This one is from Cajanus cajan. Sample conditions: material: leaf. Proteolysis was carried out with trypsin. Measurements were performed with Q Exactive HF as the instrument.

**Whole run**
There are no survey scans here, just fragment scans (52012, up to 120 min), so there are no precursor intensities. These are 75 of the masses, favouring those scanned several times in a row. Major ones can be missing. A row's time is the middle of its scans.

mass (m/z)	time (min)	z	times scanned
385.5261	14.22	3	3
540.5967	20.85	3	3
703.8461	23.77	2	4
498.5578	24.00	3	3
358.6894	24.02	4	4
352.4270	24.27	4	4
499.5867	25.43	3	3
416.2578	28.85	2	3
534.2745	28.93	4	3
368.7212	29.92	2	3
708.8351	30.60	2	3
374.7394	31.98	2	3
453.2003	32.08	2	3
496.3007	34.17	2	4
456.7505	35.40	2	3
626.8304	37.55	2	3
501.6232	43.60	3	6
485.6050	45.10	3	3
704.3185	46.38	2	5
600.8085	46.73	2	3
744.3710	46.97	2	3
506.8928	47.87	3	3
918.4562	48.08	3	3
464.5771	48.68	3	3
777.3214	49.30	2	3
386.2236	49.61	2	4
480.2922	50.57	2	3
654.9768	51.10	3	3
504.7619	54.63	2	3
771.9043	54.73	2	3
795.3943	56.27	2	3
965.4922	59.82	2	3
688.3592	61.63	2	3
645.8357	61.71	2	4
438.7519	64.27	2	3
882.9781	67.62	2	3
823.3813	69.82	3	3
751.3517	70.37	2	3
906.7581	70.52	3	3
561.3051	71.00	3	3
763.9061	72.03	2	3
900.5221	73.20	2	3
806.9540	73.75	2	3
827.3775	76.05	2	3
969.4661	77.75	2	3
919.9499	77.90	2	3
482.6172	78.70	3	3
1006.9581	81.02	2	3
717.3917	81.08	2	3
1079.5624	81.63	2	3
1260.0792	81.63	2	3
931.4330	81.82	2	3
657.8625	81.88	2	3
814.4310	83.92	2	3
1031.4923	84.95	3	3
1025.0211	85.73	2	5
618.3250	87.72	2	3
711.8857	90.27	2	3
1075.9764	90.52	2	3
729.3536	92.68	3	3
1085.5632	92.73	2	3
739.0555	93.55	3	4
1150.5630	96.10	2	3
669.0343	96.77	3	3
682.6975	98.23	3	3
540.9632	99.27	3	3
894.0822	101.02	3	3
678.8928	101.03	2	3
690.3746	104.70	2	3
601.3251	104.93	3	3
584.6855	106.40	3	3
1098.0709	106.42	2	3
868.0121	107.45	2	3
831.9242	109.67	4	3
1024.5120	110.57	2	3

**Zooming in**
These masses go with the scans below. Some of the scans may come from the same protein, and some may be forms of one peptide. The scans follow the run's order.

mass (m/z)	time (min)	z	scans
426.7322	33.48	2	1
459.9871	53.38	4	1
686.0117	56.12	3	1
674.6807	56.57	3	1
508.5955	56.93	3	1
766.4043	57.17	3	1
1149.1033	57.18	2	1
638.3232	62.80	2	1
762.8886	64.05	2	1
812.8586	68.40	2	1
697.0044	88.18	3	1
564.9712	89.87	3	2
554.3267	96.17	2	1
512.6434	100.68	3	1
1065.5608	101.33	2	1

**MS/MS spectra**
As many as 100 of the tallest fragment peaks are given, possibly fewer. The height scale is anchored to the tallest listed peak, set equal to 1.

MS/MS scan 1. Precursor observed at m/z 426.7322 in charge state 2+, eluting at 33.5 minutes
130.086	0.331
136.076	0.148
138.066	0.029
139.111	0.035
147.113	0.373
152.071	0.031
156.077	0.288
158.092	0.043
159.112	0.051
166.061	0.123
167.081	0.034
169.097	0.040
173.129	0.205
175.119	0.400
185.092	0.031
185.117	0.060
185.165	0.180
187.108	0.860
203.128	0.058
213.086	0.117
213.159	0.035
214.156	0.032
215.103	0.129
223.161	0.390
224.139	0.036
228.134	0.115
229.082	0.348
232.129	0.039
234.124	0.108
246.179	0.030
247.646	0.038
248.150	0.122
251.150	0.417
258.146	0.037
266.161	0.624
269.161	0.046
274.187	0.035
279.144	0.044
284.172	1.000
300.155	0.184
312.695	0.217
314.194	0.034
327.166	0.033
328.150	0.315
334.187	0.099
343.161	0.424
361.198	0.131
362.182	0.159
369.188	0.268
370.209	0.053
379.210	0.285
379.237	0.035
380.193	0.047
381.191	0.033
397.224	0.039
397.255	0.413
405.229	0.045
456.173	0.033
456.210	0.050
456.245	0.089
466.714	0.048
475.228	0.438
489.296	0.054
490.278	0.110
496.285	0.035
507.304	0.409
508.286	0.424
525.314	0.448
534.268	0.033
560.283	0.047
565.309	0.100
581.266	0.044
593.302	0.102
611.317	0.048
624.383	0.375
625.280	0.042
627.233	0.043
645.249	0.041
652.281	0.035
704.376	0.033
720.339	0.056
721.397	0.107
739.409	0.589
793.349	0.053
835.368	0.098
Match: no reliable match

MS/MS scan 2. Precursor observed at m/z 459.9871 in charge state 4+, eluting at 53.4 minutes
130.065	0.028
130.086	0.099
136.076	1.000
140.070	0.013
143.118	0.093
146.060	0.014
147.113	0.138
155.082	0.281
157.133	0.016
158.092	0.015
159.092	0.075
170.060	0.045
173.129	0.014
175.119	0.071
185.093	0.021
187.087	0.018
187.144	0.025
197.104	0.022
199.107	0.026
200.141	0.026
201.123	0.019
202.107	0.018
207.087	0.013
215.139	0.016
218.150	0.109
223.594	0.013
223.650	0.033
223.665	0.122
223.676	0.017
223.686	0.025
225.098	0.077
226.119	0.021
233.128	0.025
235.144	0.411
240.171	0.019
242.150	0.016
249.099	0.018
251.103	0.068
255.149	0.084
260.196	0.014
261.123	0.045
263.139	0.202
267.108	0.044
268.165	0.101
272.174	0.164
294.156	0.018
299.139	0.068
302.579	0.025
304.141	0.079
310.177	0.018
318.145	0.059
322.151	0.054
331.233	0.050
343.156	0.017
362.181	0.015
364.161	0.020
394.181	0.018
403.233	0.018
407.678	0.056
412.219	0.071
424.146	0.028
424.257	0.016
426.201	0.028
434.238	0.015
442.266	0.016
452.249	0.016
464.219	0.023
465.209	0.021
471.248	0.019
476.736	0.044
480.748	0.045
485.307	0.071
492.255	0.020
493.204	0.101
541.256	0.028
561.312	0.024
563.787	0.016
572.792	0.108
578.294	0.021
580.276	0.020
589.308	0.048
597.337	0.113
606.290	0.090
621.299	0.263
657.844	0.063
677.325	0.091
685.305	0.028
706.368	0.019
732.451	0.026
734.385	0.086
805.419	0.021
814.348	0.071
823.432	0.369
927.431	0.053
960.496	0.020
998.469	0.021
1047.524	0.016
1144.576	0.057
Match: VYYPGLPSHPEHELAK (prob. 99%)
From: plant cystathionine gamma-synthase (KK1_019283, A0A151TCB0)
What each peak is: y1-NH3 at 130.086 | imm. Y at 136.076 | y1 at 147.113 | internal-PG at 155.082 | internal-PS at 185.093 | internal-SH-CO at 197.104 | y2-H2O at 200.141 | y2-NH3 at 201.123 | internal-SH-H2O at 207.087 | y2 at 218.150 | internal-SH at 225.098 | internal-YP-CO at 233.128 | a2 at 235.144 | internal-EH-H2O at 249.099 | internal-YP at 261.123 | b2 at 263.139 | internal-EH at 267.108 | internal-PGL at 268.165 | internal-PSH-H2O at 304.141 | internal-YPG at 318.145 | internal-PSH at 322.151 | y3 at 331.233 | internal-HPE at 364.161 | y7++ at 412.219 | b3 at 426.201 | y4-H2O at 442.266 | internal-PGLPS at 452.249 | y13+++ at 471.248 | y8++ at 480.748 | internal-PEHE at 493.204 | y10-H2O++ at 563.787 | y10++ at 572.792 | b5 at 580.276 | internal-PGLPSH at 589.308 | y5 at 597.337 | internal-PEHEL at 606.290 | y12++ at 657.844 | internal-PEHELA at 677.325 | internal-PSHPEH at 685.305 | y13++ at 706.368 | y7-H2O at 805.419 | y7 at 823.432 | y8 at 960.496 | y9 at 1047.524 | y10 at 1144.576

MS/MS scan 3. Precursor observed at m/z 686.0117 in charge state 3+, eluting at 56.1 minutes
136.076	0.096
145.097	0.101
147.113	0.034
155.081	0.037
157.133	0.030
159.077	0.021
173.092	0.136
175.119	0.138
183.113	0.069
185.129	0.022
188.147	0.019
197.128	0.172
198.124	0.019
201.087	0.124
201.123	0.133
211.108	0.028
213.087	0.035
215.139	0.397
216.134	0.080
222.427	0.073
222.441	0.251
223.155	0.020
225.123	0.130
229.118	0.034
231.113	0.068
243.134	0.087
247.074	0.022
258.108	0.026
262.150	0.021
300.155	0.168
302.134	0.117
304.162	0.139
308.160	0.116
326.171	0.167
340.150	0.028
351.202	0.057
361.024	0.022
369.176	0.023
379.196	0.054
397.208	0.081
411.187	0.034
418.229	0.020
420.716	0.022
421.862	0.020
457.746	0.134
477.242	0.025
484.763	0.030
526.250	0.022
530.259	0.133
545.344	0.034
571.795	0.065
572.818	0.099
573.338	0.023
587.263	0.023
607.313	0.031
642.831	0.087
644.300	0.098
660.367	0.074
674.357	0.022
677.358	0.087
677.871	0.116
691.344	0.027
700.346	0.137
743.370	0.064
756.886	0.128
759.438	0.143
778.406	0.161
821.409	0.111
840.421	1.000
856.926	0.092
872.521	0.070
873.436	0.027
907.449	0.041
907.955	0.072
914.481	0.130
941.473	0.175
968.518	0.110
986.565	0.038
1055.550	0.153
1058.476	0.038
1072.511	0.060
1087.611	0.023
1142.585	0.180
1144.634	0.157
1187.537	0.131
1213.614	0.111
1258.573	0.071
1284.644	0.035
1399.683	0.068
Match: ELTAELDAASSKPVNPEER (prob. 99%)
From: Carbonic anhydrase (KK1_012447, A0A151TGL4)
What each peak is: internal-TA-CO at 145.097 | internal-TA-H2O at 155.081 | internal-AS at 159.077 | internal-TA at 173.092 | y1 at 175.119 | internal-PV at 197.128 | internal-SK-H2O at 198.124 | internal-AE at 201.087 | internal-LD-CO at 201.123 | a2 at 215.139 | internal-SK at 216.134 | b2-H2O at 225.123 | internal-LD at 229.118 | b2 at 243.134 | internal-DAA at 258.108 | internal-TAE at 302.134 | y2 at 304.162 | b3-H2O at 326.171 | b4-H2O at 397.208 | y7++ at 420.716 | y8++ at 484.763 | b5-H2O at 526.250 | y4 at 530.259 | y10++ at 571.795 | y11++ at 607.313 | y12++ at 642.831 | y5 at 644.300 | y13-H2O++ at 691.344 | y13++ at 700.346 | y6 at 743.370 | y14++ at 756.886 | y15++ at 821.409 | y7 at 840.421 | y16++ at 856.926 | y17++ at 907.449 | y17++ iso1 at 907.955 | y8 at 968.518 | y9 at 1055.550 | y10 at 1142.585 | y11 at 1213.614 | y12 at 1284.644 | y13 at 1399.683
Apparently also in the isolation window: IADMYTSLQSSR, 2+, precursor 686.33. Ions: b2 at 185.129 | y2 at 262.150 | b3 at 300.155 | y4 at 477.242 | y6 at 677.358 | y7 at 778.406 | y8 at 941.473 | y9 at 1072.511 | y10 at 1187.537 | y11 at 1258.573

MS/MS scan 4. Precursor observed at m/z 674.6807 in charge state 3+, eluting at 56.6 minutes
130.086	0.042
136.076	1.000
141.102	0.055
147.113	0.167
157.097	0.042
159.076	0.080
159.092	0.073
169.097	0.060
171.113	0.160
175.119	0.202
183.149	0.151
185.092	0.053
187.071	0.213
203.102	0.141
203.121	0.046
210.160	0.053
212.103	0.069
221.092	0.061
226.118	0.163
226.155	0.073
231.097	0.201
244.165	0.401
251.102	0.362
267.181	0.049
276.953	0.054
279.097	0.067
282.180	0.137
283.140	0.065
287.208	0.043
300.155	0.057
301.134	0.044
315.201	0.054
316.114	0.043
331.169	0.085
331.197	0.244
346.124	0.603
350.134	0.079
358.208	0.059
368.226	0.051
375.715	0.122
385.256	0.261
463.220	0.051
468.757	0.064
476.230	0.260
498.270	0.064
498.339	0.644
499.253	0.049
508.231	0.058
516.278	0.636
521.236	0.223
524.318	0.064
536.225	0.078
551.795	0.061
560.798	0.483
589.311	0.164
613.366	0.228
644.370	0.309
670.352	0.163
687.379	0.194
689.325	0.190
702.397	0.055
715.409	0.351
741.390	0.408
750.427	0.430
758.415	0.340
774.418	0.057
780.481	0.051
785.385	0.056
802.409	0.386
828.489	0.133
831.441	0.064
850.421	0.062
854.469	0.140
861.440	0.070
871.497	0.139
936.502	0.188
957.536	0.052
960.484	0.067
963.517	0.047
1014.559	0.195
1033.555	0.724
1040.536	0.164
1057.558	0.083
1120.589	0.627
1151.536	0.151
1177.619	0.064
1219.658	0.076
Match: FEKNPDLYGELAKGQSPK picked at isotope +1 (prob. 75%); FEKN(+0.98)PDLYGELAKGQSPK (prob. 25%)
From: Carbonic anhydrase (KK1_012447, A0A151TGL4)
What each peak is under the best match: y1-NH3 at 130.086 | imm. Y at 136.076 | y1 at 147.113 | y3-H2O++ at 157.097 | y2-H2O at 226.155 | y2 at 244.165 | internal-GEL at 300.155 | y3 at 331.197 | internal-YGE at 350.134 | y7++ at 358.208 | internal-LYGE at 463.220 | y5-H2O at 498.270 | y5-NH3 at 499.253 | y5 at 516.278 | y11++ at 589.311 | y6 at 644.370 | y7 at 715.409 | y8 at 828.489 | y9 at 957.536 | y10 at 1014.559 | y11 at 1177.619

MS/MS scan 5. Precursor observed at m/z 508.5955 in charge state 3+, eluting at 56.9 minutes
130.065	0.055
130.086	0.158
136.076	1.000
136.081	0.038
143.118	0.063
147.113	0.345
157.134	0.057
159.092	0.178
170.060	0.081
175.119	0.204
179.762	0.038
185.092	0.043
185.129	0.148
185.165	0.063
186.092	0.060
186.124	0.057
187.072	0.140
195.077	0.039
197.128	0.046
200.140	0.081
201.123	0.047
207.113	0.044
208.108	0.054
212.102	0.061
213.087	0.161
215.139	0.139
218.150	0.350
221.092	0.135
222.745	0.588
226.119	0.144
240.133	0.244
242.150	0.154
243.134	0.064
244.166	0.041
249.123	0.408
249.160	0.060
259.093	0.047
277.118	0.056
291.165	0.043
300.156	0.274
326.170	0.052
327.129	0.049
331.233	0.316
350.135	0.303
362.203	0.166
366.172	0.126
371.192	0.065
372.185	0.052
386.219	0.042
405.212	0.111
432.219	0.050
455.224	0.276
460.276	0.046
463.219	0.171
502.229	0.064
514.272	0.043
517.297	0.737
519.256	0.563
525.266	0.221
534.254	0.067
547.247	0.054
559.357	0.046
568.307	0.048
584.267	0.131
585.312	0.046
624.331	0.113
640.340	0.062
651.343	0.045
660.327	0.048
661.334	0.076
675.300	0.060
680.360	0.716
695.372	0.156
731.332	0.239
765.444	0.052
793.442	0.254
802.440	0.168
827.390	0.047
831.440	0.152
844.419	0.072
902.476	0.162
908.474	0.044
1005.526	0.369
Match: FEKNPDLYGELAK (prob. 99%)
From: Carbonic anhydrase (KK1_012447, A0A151TGL4)
What each peak is: y1-NH3 at 130.086 | imm. Y at 136.076 | y1 at 147.113 | internal-LA-CO at 157.134 | internal-PD-CO at 185.092 | internal-LA at 185.129 | internal-GE at 187.072 | y2-H2O at 200.140 | y2-NH3 at 201.123 | internal-NP at 212.102 | internal-PD at 213.087 | internal-EL-CO at 215.139 | y2 at 218.150 | internal-YG at 221.092 | internal-EL at 243.134 | a2 at 249.123 | b2 at 277.118 | internal-GEL at 300.156 | internal-PDL at 326.170 | internal-NPD at 327.129 | y3 at 331.233 | internal-YGE at 350.135 | b6++ at 366.172 | internal-GELA at 371.192 | internal-EKN at 372.185 | b3 at 405.212 | internal-KNPD at 455.224 | y4 at 460.276 | internal-LYGE at 463.219 | b4-NH3 at 502.229 | y5 at 517.297 | b4 at 519.256 | y11++ at 624.331 | internal-PDLYGE at 675.300 | y6 at 680.360 | b6 at 731.332 | y7 at 793.442 | b7-NH3 at 827.390 | b7 at 844.419 | y8 at 908.474 | y9 at 1005.526

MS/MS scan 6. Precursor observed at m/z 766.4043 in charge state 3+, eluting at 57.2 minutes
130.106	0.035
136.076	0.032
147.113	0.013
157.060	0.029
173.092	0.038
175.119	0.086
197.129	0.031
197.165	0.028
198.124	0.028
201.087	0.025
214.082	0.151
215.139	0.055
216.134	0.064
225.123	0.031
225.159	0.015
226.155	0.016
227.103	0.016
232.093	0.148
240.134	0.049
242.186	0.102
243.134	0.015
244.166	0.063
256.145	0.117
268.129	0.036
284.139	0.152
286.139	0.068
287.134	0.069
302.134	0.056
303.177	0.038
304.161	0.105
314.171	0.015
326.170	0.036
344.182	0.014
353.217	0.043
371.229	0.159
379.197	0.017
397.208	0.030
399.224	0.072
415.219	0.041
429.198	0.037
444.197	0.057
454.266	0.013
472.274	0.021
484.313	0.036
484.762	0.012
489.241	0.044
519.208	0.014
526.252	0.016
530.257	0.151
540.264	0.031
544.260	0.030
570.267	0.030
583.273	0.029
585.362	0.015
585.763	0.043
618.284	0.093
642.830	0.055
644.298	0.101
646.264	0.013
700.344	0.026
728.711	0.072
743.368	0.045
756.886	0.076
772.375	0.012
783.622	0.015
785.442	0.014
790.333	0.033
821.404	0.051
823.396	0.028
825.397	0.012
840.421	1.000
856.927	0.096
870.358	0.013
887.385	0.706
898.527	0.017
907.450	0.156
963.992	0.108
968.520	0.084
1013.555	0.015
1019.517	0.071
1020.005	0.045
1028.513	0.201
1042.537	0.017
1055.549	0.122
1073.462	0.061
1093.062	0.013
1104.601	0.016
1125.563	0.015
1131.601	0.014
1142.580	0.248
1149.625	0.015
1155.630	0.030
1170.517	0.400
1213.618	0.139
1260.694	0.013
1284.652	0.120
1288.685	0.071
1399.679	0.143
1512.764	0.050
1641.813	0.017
Relative to scan 3, the neutral mass is about 241.18 Da heavier. Recurring here: scan 3's y12, y12++, y13, y13++, y14++, y15++, y16++ and y17++. Shifted by that mass: scan 3's b2 to 484.313 (b4 here).
Match: IKELTAELDAASSKPVNPEER (prob. 99%)
From: Carbonic anhydrase (KK1_012447, A0A151TGL4)
What each peak is: internal-TA at 173.092 | y1 at 175.119 | internal-PV at 197.129 | internal-SK-H2O at 198.124 | internal-AE at 201.087 | internal-LT at 215.139 | internal-SK at 216.134 | internal-EL-H2O at 225.123 | b2-NH3 at 225.159 | internal-KP at 226.155 | internal-PE at 227.103 | b2 at 242.186 | internal-EL at 243.134 | y2-NH3 at 287.134 | internal-TAE at 302.134 | y2 at 304.161 | internal-AEL at 314.171 | internal-ELT-H2O at 326.170 | internal-ELT at 344.182 | b3-H2O at 353.217 | b3 at 371.229 | internal-ELTA at 415.219 | internal-AELD at 429.198 | internal-KELT at 472.274 | b4 at 484.313 | y8++ at 484.762 | y4 at 530.257 | b5 at 585.362 | y12++ at 642.830 | y5 at 644.298 | y13++ at 700.344 | y20+++ at 728.711 | y6 at 743.368 | y14++ at 756.886 | b7 at 785.442 | y15++ at 821.404 | y7-NH3 at 823.396 | y7 at 840.421 | y16++ at 856.927 | b8 at 898.527 | y17++ at 907.450 | y18++ at 963.992 | y8 at 968.520 | b9 at 1013.555 | y19-H2O++ at 1019.517 | y19-NH3++ at 1020.005 | y19++ at 1028.513 | y9 at 1055.549 | y10-NH3 at 1125.563 | y10 at 1142.580 | b11 at 1155.630 | y11 at 1213.618 | y12 at 1284.652 | y13 at 1399.679 | y14 at 1512.764 | y15 at 1641.813

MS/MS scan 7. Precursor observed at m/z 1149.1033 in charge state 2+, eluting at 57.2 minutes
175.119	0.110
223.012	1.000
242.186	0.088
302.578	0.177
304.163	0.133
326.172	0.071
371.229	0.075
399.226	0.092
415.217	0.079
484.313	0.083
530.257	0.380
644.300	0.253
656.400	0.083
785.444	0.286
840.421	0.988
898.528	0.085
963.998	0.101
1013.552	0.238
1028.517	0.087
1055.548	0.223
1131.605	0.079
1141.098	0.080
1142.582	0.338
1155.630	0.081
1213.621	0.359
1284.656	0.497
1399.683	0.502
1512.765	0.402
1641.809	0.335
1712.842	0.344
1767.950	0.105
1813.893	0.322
The same neutral mass as scan 6, at another charge and at about the same time. The peaks in common include that scan's y10, y11, y12, y13, y14, y15, y18++ and y19++.
Match: IKELTAELDAASSKPVNPEER (prob. 99%)
From: Carbonic anhydrase (KK1_012447, A0A151TGL4)
What each peak is: y1 at 175.119 | b2 at 242.186 | y2 at 304.163 | b3 at 371.229 | internal-ELTA at 415.217 | b4 at 484.313 | y4 at 530.257 | y5 at 644.300 | b6 at 656.400 | b7 at 785.444 | y7 at 840.421 | b8 at 898.528 | y18++ at 963.998 | b9 at 1013.552 | y19++ at 1028.517 | y9 at 1055.548 | y10 at 1142.582 | b11 at 1155.630 | y11 at 1213.621 | y12 at 1284.656 | y13 at 1399.683 | y14 at 1512.765 | y15 at 1641.809 | y16 at 1712.842 | b17 at 1767.950 | y17 at 1813.893

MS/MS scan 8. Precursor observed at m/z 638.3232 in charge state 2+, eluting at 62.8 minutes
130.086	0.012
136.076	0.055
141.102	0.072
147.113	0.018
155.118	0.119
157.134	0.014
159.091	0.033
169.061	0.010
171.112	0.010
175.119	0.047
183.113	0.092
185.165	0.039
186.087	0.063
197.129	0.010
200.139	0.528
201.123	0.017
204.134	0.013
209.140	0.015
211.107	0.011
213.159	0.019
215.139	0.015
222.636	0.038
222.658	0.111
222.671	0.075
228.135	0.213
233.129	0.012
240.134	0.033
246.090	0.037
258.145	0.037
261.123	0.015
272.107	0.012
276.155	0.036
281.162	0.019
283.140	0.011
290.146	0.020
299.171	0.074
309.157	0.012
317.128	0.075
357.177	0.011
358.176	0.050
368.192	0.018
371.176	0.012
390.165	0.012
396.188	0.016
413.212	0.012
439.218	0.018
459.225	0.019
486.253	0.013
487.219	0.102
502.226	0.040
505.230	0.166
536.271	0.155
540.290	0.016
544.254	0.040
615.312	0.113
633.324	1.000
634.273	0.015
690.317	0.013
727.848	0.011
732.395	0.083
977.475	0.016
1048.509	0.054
Match: NIANMVPPYEK (prob. 99%)
From: Carbonic anhydrase (KK1_012447, A0A151TGL4)
What each peak is: y1-NH3 at 130.086 | imm. Y at 136.076 | y1 at 147.113 | internal-AN at 186.087 | internal-VP at 197.129 | a2 at 200.139 | b2-NH3 at 211.107 | b2 at 228.135 | internal-PY-CO at 233.129 | internal-NM at 246.090 | y2-H2O at 258.145 | internal-PY at 261.123 | y2 at 276.155 | b3-H2O at 281.162 | b3 at 299.171 | internal-ANM at 317.128 | internal-PPY at 358.176 | internal-PYE at 390.165 | b4-NH3 at 396.188 | b4 at 413.212 | y3 at 439.218 | internal-PPYE at 487.219 | y4 at 536.271 | b5 at 544.254 | y5-H2O at 615.312 | y5 at 633.324 | y6 at 732.395 | y8 at 977.475 | y9 at 1048.509

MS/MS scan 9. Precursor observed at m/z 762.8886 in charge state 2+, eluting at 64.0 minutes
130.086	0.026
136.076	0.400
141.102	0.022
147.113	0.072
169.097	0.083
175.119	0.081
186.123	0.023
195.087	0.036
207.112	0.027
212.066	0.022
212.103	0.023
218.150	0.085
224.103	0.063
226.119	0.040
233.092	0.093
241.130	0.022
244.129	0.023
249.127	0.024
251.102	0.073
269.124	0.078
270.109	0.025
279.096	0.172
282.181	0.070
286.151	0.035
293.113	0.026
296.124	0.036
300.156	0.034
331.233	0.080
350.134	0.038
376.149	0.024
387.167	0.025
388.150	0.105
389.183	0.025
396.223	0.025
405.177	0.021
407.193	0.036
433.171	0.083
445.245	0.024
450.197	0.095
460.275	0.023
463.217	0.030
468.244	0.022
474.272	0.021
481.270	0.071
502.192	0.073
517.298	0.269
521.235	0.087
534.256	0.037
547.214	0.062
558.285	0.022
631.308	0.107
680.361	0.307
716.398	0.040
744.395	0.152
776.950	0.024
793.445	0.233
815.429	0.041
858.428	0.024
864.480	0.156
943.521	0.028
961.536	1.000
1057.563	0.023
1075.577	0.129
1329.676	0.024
Match: FEKNPDLYGELAK picked at isotope +1 (prob. 85%); FEKN(+0.98)PDLYGELAK (prob. 5%)
From: Carbonic anhydrase (KK1_012447, A0A151TGL4)
What each peak is under the best match: y1-NH3 at 130.086 | imm. Y at 136.076 | y1 at 147.113 | y2 at 218.150 | a2 at 249.127 | internal-GEL at 300.156 | y3 at 331.233 | internal-YGE at 350.134 | y4 at 460.275 | internal-LYGE at 463.217 | y5 at 517.298 | y6 at 680.361 | y7 at 793.445

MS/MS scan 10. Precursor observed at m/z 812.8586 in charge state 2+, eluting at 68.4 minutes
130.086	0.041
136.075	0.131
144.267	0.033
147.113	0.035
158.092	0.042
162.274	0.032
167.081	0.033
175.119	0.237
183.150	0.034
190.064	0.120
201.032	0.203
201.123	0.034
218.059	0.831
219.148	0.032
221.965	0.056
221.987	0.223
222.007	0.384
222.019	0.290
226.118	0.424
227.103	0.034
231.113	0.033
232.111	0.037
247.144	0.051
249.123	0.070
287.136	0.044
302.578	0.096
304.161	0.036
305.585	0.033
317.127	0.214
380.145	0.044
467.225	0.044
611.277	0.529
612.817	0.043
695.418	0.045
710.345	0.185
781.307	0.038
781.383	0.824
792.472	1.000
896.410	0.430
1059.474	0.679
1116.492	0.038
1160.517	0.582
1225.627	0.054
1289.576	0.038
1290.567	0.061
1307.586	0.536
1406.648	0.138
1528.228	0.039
Match: none found

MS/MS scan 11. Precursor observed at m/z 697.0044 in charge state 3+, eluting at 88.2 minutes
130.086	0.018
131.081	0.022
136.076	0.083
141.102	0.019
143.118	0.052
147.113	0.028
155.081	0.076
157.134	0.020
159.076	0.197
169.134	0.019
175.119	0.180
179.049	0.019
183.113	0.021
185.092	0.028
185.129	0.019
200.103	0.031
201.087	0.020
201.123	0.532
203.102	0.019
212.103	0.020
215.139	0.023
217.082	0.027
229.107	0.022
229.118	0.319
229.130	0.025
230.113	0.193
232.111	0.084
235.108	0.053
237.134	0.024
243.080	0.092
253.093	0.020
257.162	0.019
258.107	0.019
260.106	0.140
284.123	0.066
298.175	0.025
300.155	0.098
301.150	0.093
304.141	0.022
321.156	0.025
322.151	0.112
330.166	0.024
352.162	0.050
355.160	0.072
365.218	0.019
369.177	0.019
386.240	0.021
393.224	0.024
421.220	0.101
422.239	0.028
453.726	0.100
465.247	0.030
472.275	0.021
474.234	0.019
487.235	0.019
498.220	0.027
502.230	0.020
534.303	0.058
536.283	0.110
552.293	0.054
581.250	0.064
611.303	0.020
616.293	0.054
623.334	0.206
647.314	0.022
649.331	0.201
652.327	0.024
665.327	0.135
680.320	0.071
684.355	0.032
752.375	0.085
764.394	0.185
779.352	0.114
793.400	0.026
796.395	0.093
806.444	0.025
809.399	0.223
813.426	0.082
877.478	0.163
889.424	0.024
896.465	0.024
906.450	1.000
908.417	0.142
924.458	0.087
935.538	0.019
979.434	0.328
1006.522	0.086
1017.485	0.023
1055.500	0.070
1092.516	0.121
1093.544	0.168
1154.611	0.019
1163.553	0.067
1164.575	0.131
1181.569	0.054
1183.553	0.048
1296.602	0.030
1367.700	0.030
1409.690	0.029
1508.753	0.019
Match: VC(+57.02)PSHVLDFQPGEAFMVR (prob. 99%)
From: Carbonic anhydrase (KK1_012447, A0A151TGL4)
What each peak is: y1 at 175.119 | a2 at 232.111 | y2-NH3 at 257.162 | internal-GEA at 258.107 | b2 at 260.106 | internal-PGE at 284.123 | internal-PSH-H2O at 304.141 | internal-PSH at 322.151 | internal-PGEA at 355.160 | internal-PSHV at 421.220 | y8++ at 453.726 | internal-HVLD at 465.247 | internal-PGEAF at 502.230 | internal-PSHVL at 534.303 | y4 at 552.293 | b5 at 581.250 | y5 at 623.334 | internal-PSHVLD at 649.331 | a6 at 652.327 | b6 at 680.320 | y6 at 752.375 | b7 at 793.400 | y7 at 809.399 | y8-NH3 at 889.424 | y8 at 906.450 | b8 at 908.417 | y9-NH3 at 1017.485 | b9 at 1055.500 | y10-H2O at 1163.553 | y10 at 1181.569 | b10 at 1183.553 | y11 at 1296.602 | y12 at 1409.690 | y13 at 1508.753

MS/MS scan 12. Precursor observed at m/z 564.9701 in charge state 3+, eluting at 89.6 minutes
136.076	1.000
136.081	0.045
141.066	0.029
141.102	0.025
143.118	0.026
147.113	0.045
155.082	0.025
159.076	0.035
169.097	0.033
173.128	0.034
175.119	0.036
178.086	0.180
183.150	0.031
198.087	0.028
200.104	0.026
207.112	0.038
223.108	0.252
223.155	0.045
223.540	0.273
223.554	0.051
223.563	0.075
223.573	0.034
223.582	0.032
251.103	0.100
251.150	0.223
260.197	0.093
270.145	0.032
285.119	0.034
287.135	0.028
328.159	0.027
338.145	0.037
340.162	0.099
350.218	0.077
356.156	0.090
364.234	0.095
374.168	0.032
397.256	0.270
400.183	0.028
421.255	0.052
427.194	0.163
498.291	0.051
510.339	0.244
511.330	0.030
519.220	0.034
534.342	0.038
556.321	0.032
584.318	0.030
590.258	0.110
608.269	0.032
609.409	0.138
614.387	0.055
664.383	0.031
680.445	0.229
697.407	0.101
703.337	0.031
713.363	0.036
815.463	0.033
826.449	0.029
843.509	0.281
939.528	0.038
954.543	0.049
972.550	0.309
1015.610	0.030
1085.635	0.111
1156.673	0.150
Match: YSGTGAAIEYAVLHLK (prob. 99%)
From: Carbonic anhydrase (KK1_012447, A0A151TGL4)
What each peak is: imm. Y at 136.076 | internal-GT-H2O at 141.066 | y1 at 147.113 | internal-GT at 159.076 | internal-GAA at 200.104 | a2 at 223.108 | internal-LH-CO at 223.155 | b2 at 251.103 | internal-LH at 251.150 | y2 at 260.197 | internal-GTGA at 287.135 | internal-VLH at 350.218 | internal-LHL at 364.234 | y3 at 397.256 | internal-AVLH at 421.255 | y4 at 510.339 | b6-H2O at 519.220 | b7-H2O at 590.258 | b7 at 608.269 | y5 at 609.409 | y6 at 680.445 | b8-H2O at 703.337 | y7 at 843.509 | y8-H2O at 954.543 | y8 at 972.550 | y9 at 1085.635 | y10 at 1156.673

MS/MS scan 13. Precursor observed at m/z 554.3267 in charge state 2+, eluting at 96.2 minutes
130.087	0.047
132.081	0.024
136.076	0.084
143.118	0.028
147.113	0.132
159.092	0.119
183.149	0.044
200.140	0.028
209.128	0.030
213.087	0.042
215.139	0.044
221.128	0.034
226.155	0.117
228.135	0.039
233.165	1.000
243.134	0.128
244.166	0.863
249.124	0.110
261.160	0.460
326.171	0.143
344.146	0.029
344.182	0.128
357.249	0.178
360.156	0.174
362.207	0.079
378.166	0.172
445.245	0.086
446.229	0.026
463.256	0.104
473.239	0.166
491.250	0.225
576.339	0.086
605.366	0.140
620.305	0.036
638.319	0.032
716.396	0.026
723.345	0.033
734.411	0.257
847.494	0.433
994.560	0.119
Match: IFIETFLPK (prob. 99%)
From: plant cystathionine gamma-synthase (KK1_019283, A0A151TCB0)
What each peak is: y1-NH3 at 130.087 | y1 at 147.113 | internal-IE-CO at 215.139 | internal-TF-CO at 221.128 | y2-H2O at 226.155 | a2 at 233.165 | internal-IE at 243.134 | y2 at 244.166 | internal-TF at 249.124 | b2 at 261.160 | internal-IET-H2O at 326.171 | internal-IET at 344.182 | y3 at 357.249 | internal-ETF-H2O at 360.156 | internal-TFL at 362.207 | internal-ETF at 378.166 | internal-FIET at 491.250 | y5 at 605.366 | y6-H2O at 716.396 | y6 at 734.411 | y7 at 847.494 | y8 at 994.560

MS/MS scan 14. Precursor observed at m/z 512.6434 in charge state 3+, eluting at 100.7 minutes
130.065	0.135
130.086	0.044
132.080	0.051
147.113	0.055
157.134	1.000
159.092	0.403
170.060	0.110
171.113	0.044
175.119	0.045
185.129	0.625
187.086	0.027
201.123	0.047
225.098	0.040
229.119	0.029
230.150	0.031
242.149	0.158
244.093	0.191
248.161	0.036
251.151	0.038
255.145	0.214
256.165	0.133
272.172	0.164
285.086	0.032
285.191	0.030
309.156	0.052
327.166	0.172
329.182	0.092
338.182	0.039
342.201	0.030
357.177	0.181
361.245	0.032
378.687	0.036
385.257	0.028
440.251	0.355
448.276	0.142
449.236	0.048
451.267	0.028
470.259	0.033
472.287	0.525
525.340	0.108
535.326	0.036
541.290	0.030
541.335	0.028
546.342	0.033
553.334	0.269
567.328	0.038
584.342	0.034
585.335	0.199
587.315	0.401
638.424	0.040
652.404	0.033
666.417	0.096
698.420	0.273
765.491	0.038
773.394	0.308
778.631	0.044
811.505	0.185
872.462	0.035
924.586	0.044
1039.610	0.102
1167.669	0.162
Match: ALALGADLILHSLTK (prob. 99%)
From: plant cystathionine gamma-synthase (KK1_019283, A0A151TCB0)
What each peak is: y1-NH3 at 130.086 | y1 at 147.113 | a2 at 157.134 | b2 at 185.129 | y2-H2O at 230.150 | internal-ALG at 242.149 | internal-GAD at 244.093 | y2 at 248.161 | b3 at 256.165 | internal-LHS at 338.182 | internal-DLI at 342.201 | internal-LGAD at 357.177 | y3 at 361.245 | y4 at 448.276 | y13+++ at 451.267 | y5-H2O at 567.328 | y11++ at 584.342 | y5 at 585.335 | y6 at 698.420 | y7 at 811.505 | y8 at 924.586 | y9 at 1039.610 | y11 at 1167.669
Apparently also in the isolation window: IPTQLIVWDSLPR, 3+, precursor 513.30. Ions: y1 at 175.119 | y2 at 272.172 | y3 at 385.257 | b4 at 440.251 | y4 at 472.287 | b5 at 553.334 | y5 at 587.315 | b6 at 666.417 | b7 at 765.491 | y6 at 773.394 | y7 at 872.462

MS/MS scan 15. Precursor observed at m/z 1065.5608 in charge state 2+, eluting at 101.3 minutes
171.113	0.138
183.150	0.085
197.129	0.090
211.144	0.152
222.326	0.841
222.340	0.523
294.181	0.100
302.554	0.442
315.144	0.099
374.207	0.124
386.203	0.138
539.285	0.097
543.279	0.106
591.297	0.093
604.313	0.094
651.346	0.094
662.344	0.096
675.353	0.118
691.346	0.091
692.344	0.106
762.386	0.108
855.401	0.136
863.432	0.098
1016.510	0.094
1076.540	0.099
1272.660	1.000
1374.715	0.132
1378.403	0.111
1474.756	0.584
Match: GIVTDGITTPVVNTSAYFFK (prob. 99%)
From: plant cystathionine gamma-synthase (KK1_019283, A0A151TCB0)
What each peak is: b2 at 171.113 | internal-PV at 197.129 | y2 at 294.181 | b6 at 543.279 | y4 at 604.313 | y5 at 675.353 | y6 at 762.386 | y7 at 863.432 | y9 at 1076.540 | y11 at 1272.660 | y13 at 1474.756

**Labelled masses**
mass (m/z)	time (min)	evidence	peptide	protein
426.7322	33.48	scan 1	unlabelled	-
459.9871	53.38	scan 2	VYYPGLPSHPEHELAK	plant cystathionine gamma-synthase (A0A151TCB0)
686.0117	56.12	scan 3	ELTAELDAASSKPVNPEER	Carbonic anhydrase (A0A151TGL4)
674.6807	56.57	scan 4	FEKNPDLYGELAKGQSPK picked at isotope +1 (uncertain)	Carbonic anhydrase (A0A151TGL4)
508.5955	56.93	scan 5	FEKNPDLYGELAK	Carbonic anhydrase (A0A151TGL4)
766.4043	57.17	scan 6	IKELTAELDAASSKPVNPEER	Carbonic anhydrase (A0A151TGL4)
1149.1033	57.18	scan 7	IKELTAELDAASSKPVNPEER	Carbonic anhydrase (A0A151TGL4)
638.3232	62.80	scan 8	NIANMVPPYEK	Carbonic anhydrase (A0A151TGL4)
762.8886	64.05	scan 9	FEKNPDLYGELAK picked at isotope +1	Carbonic anhydrase (A0A151TGL4)
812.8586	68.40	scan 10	unlabelled	-
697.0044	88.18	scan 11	VC(+57.02)PSHVLDFQPGEAFMVR	Carbonic anhydrase (A0A151TGL4)
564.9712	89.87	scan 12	YSGTGAAIEYAVLHLK	Carbonic anhydrase (A0A151TGL4)
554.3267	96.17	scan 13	IFIETFLPK	plant cystathionine gamma-synthase (A0A151TCB0)
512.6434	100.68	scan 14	ALALGADLILHSLTK	plant cystathionine gamma-synthase (A0A151TCB0)
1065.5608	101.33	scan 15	GIVTDGITTPVVNTSAYFFK	plant cystathionine gamma-synthase (A0A151TCB0)

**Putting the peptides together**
- Scans 2, 13, 14 and 15: 4 peptides of plant cystathionine gamma-synthase (KK1_019283, A0A151TCB0). These scans cover residues 106-125, 203-211, 282-296 and 372-387 of its 480 residues.
- Scans 3, 4, 5, 6, 7, 8, 9, 11 and 12: 7 peptides of Carbonic anhydrase (KK1_012447, A0A151TGL4). These scans cover residues 31-51, 64-81, 92-120 and 123-138 of its 256 residues.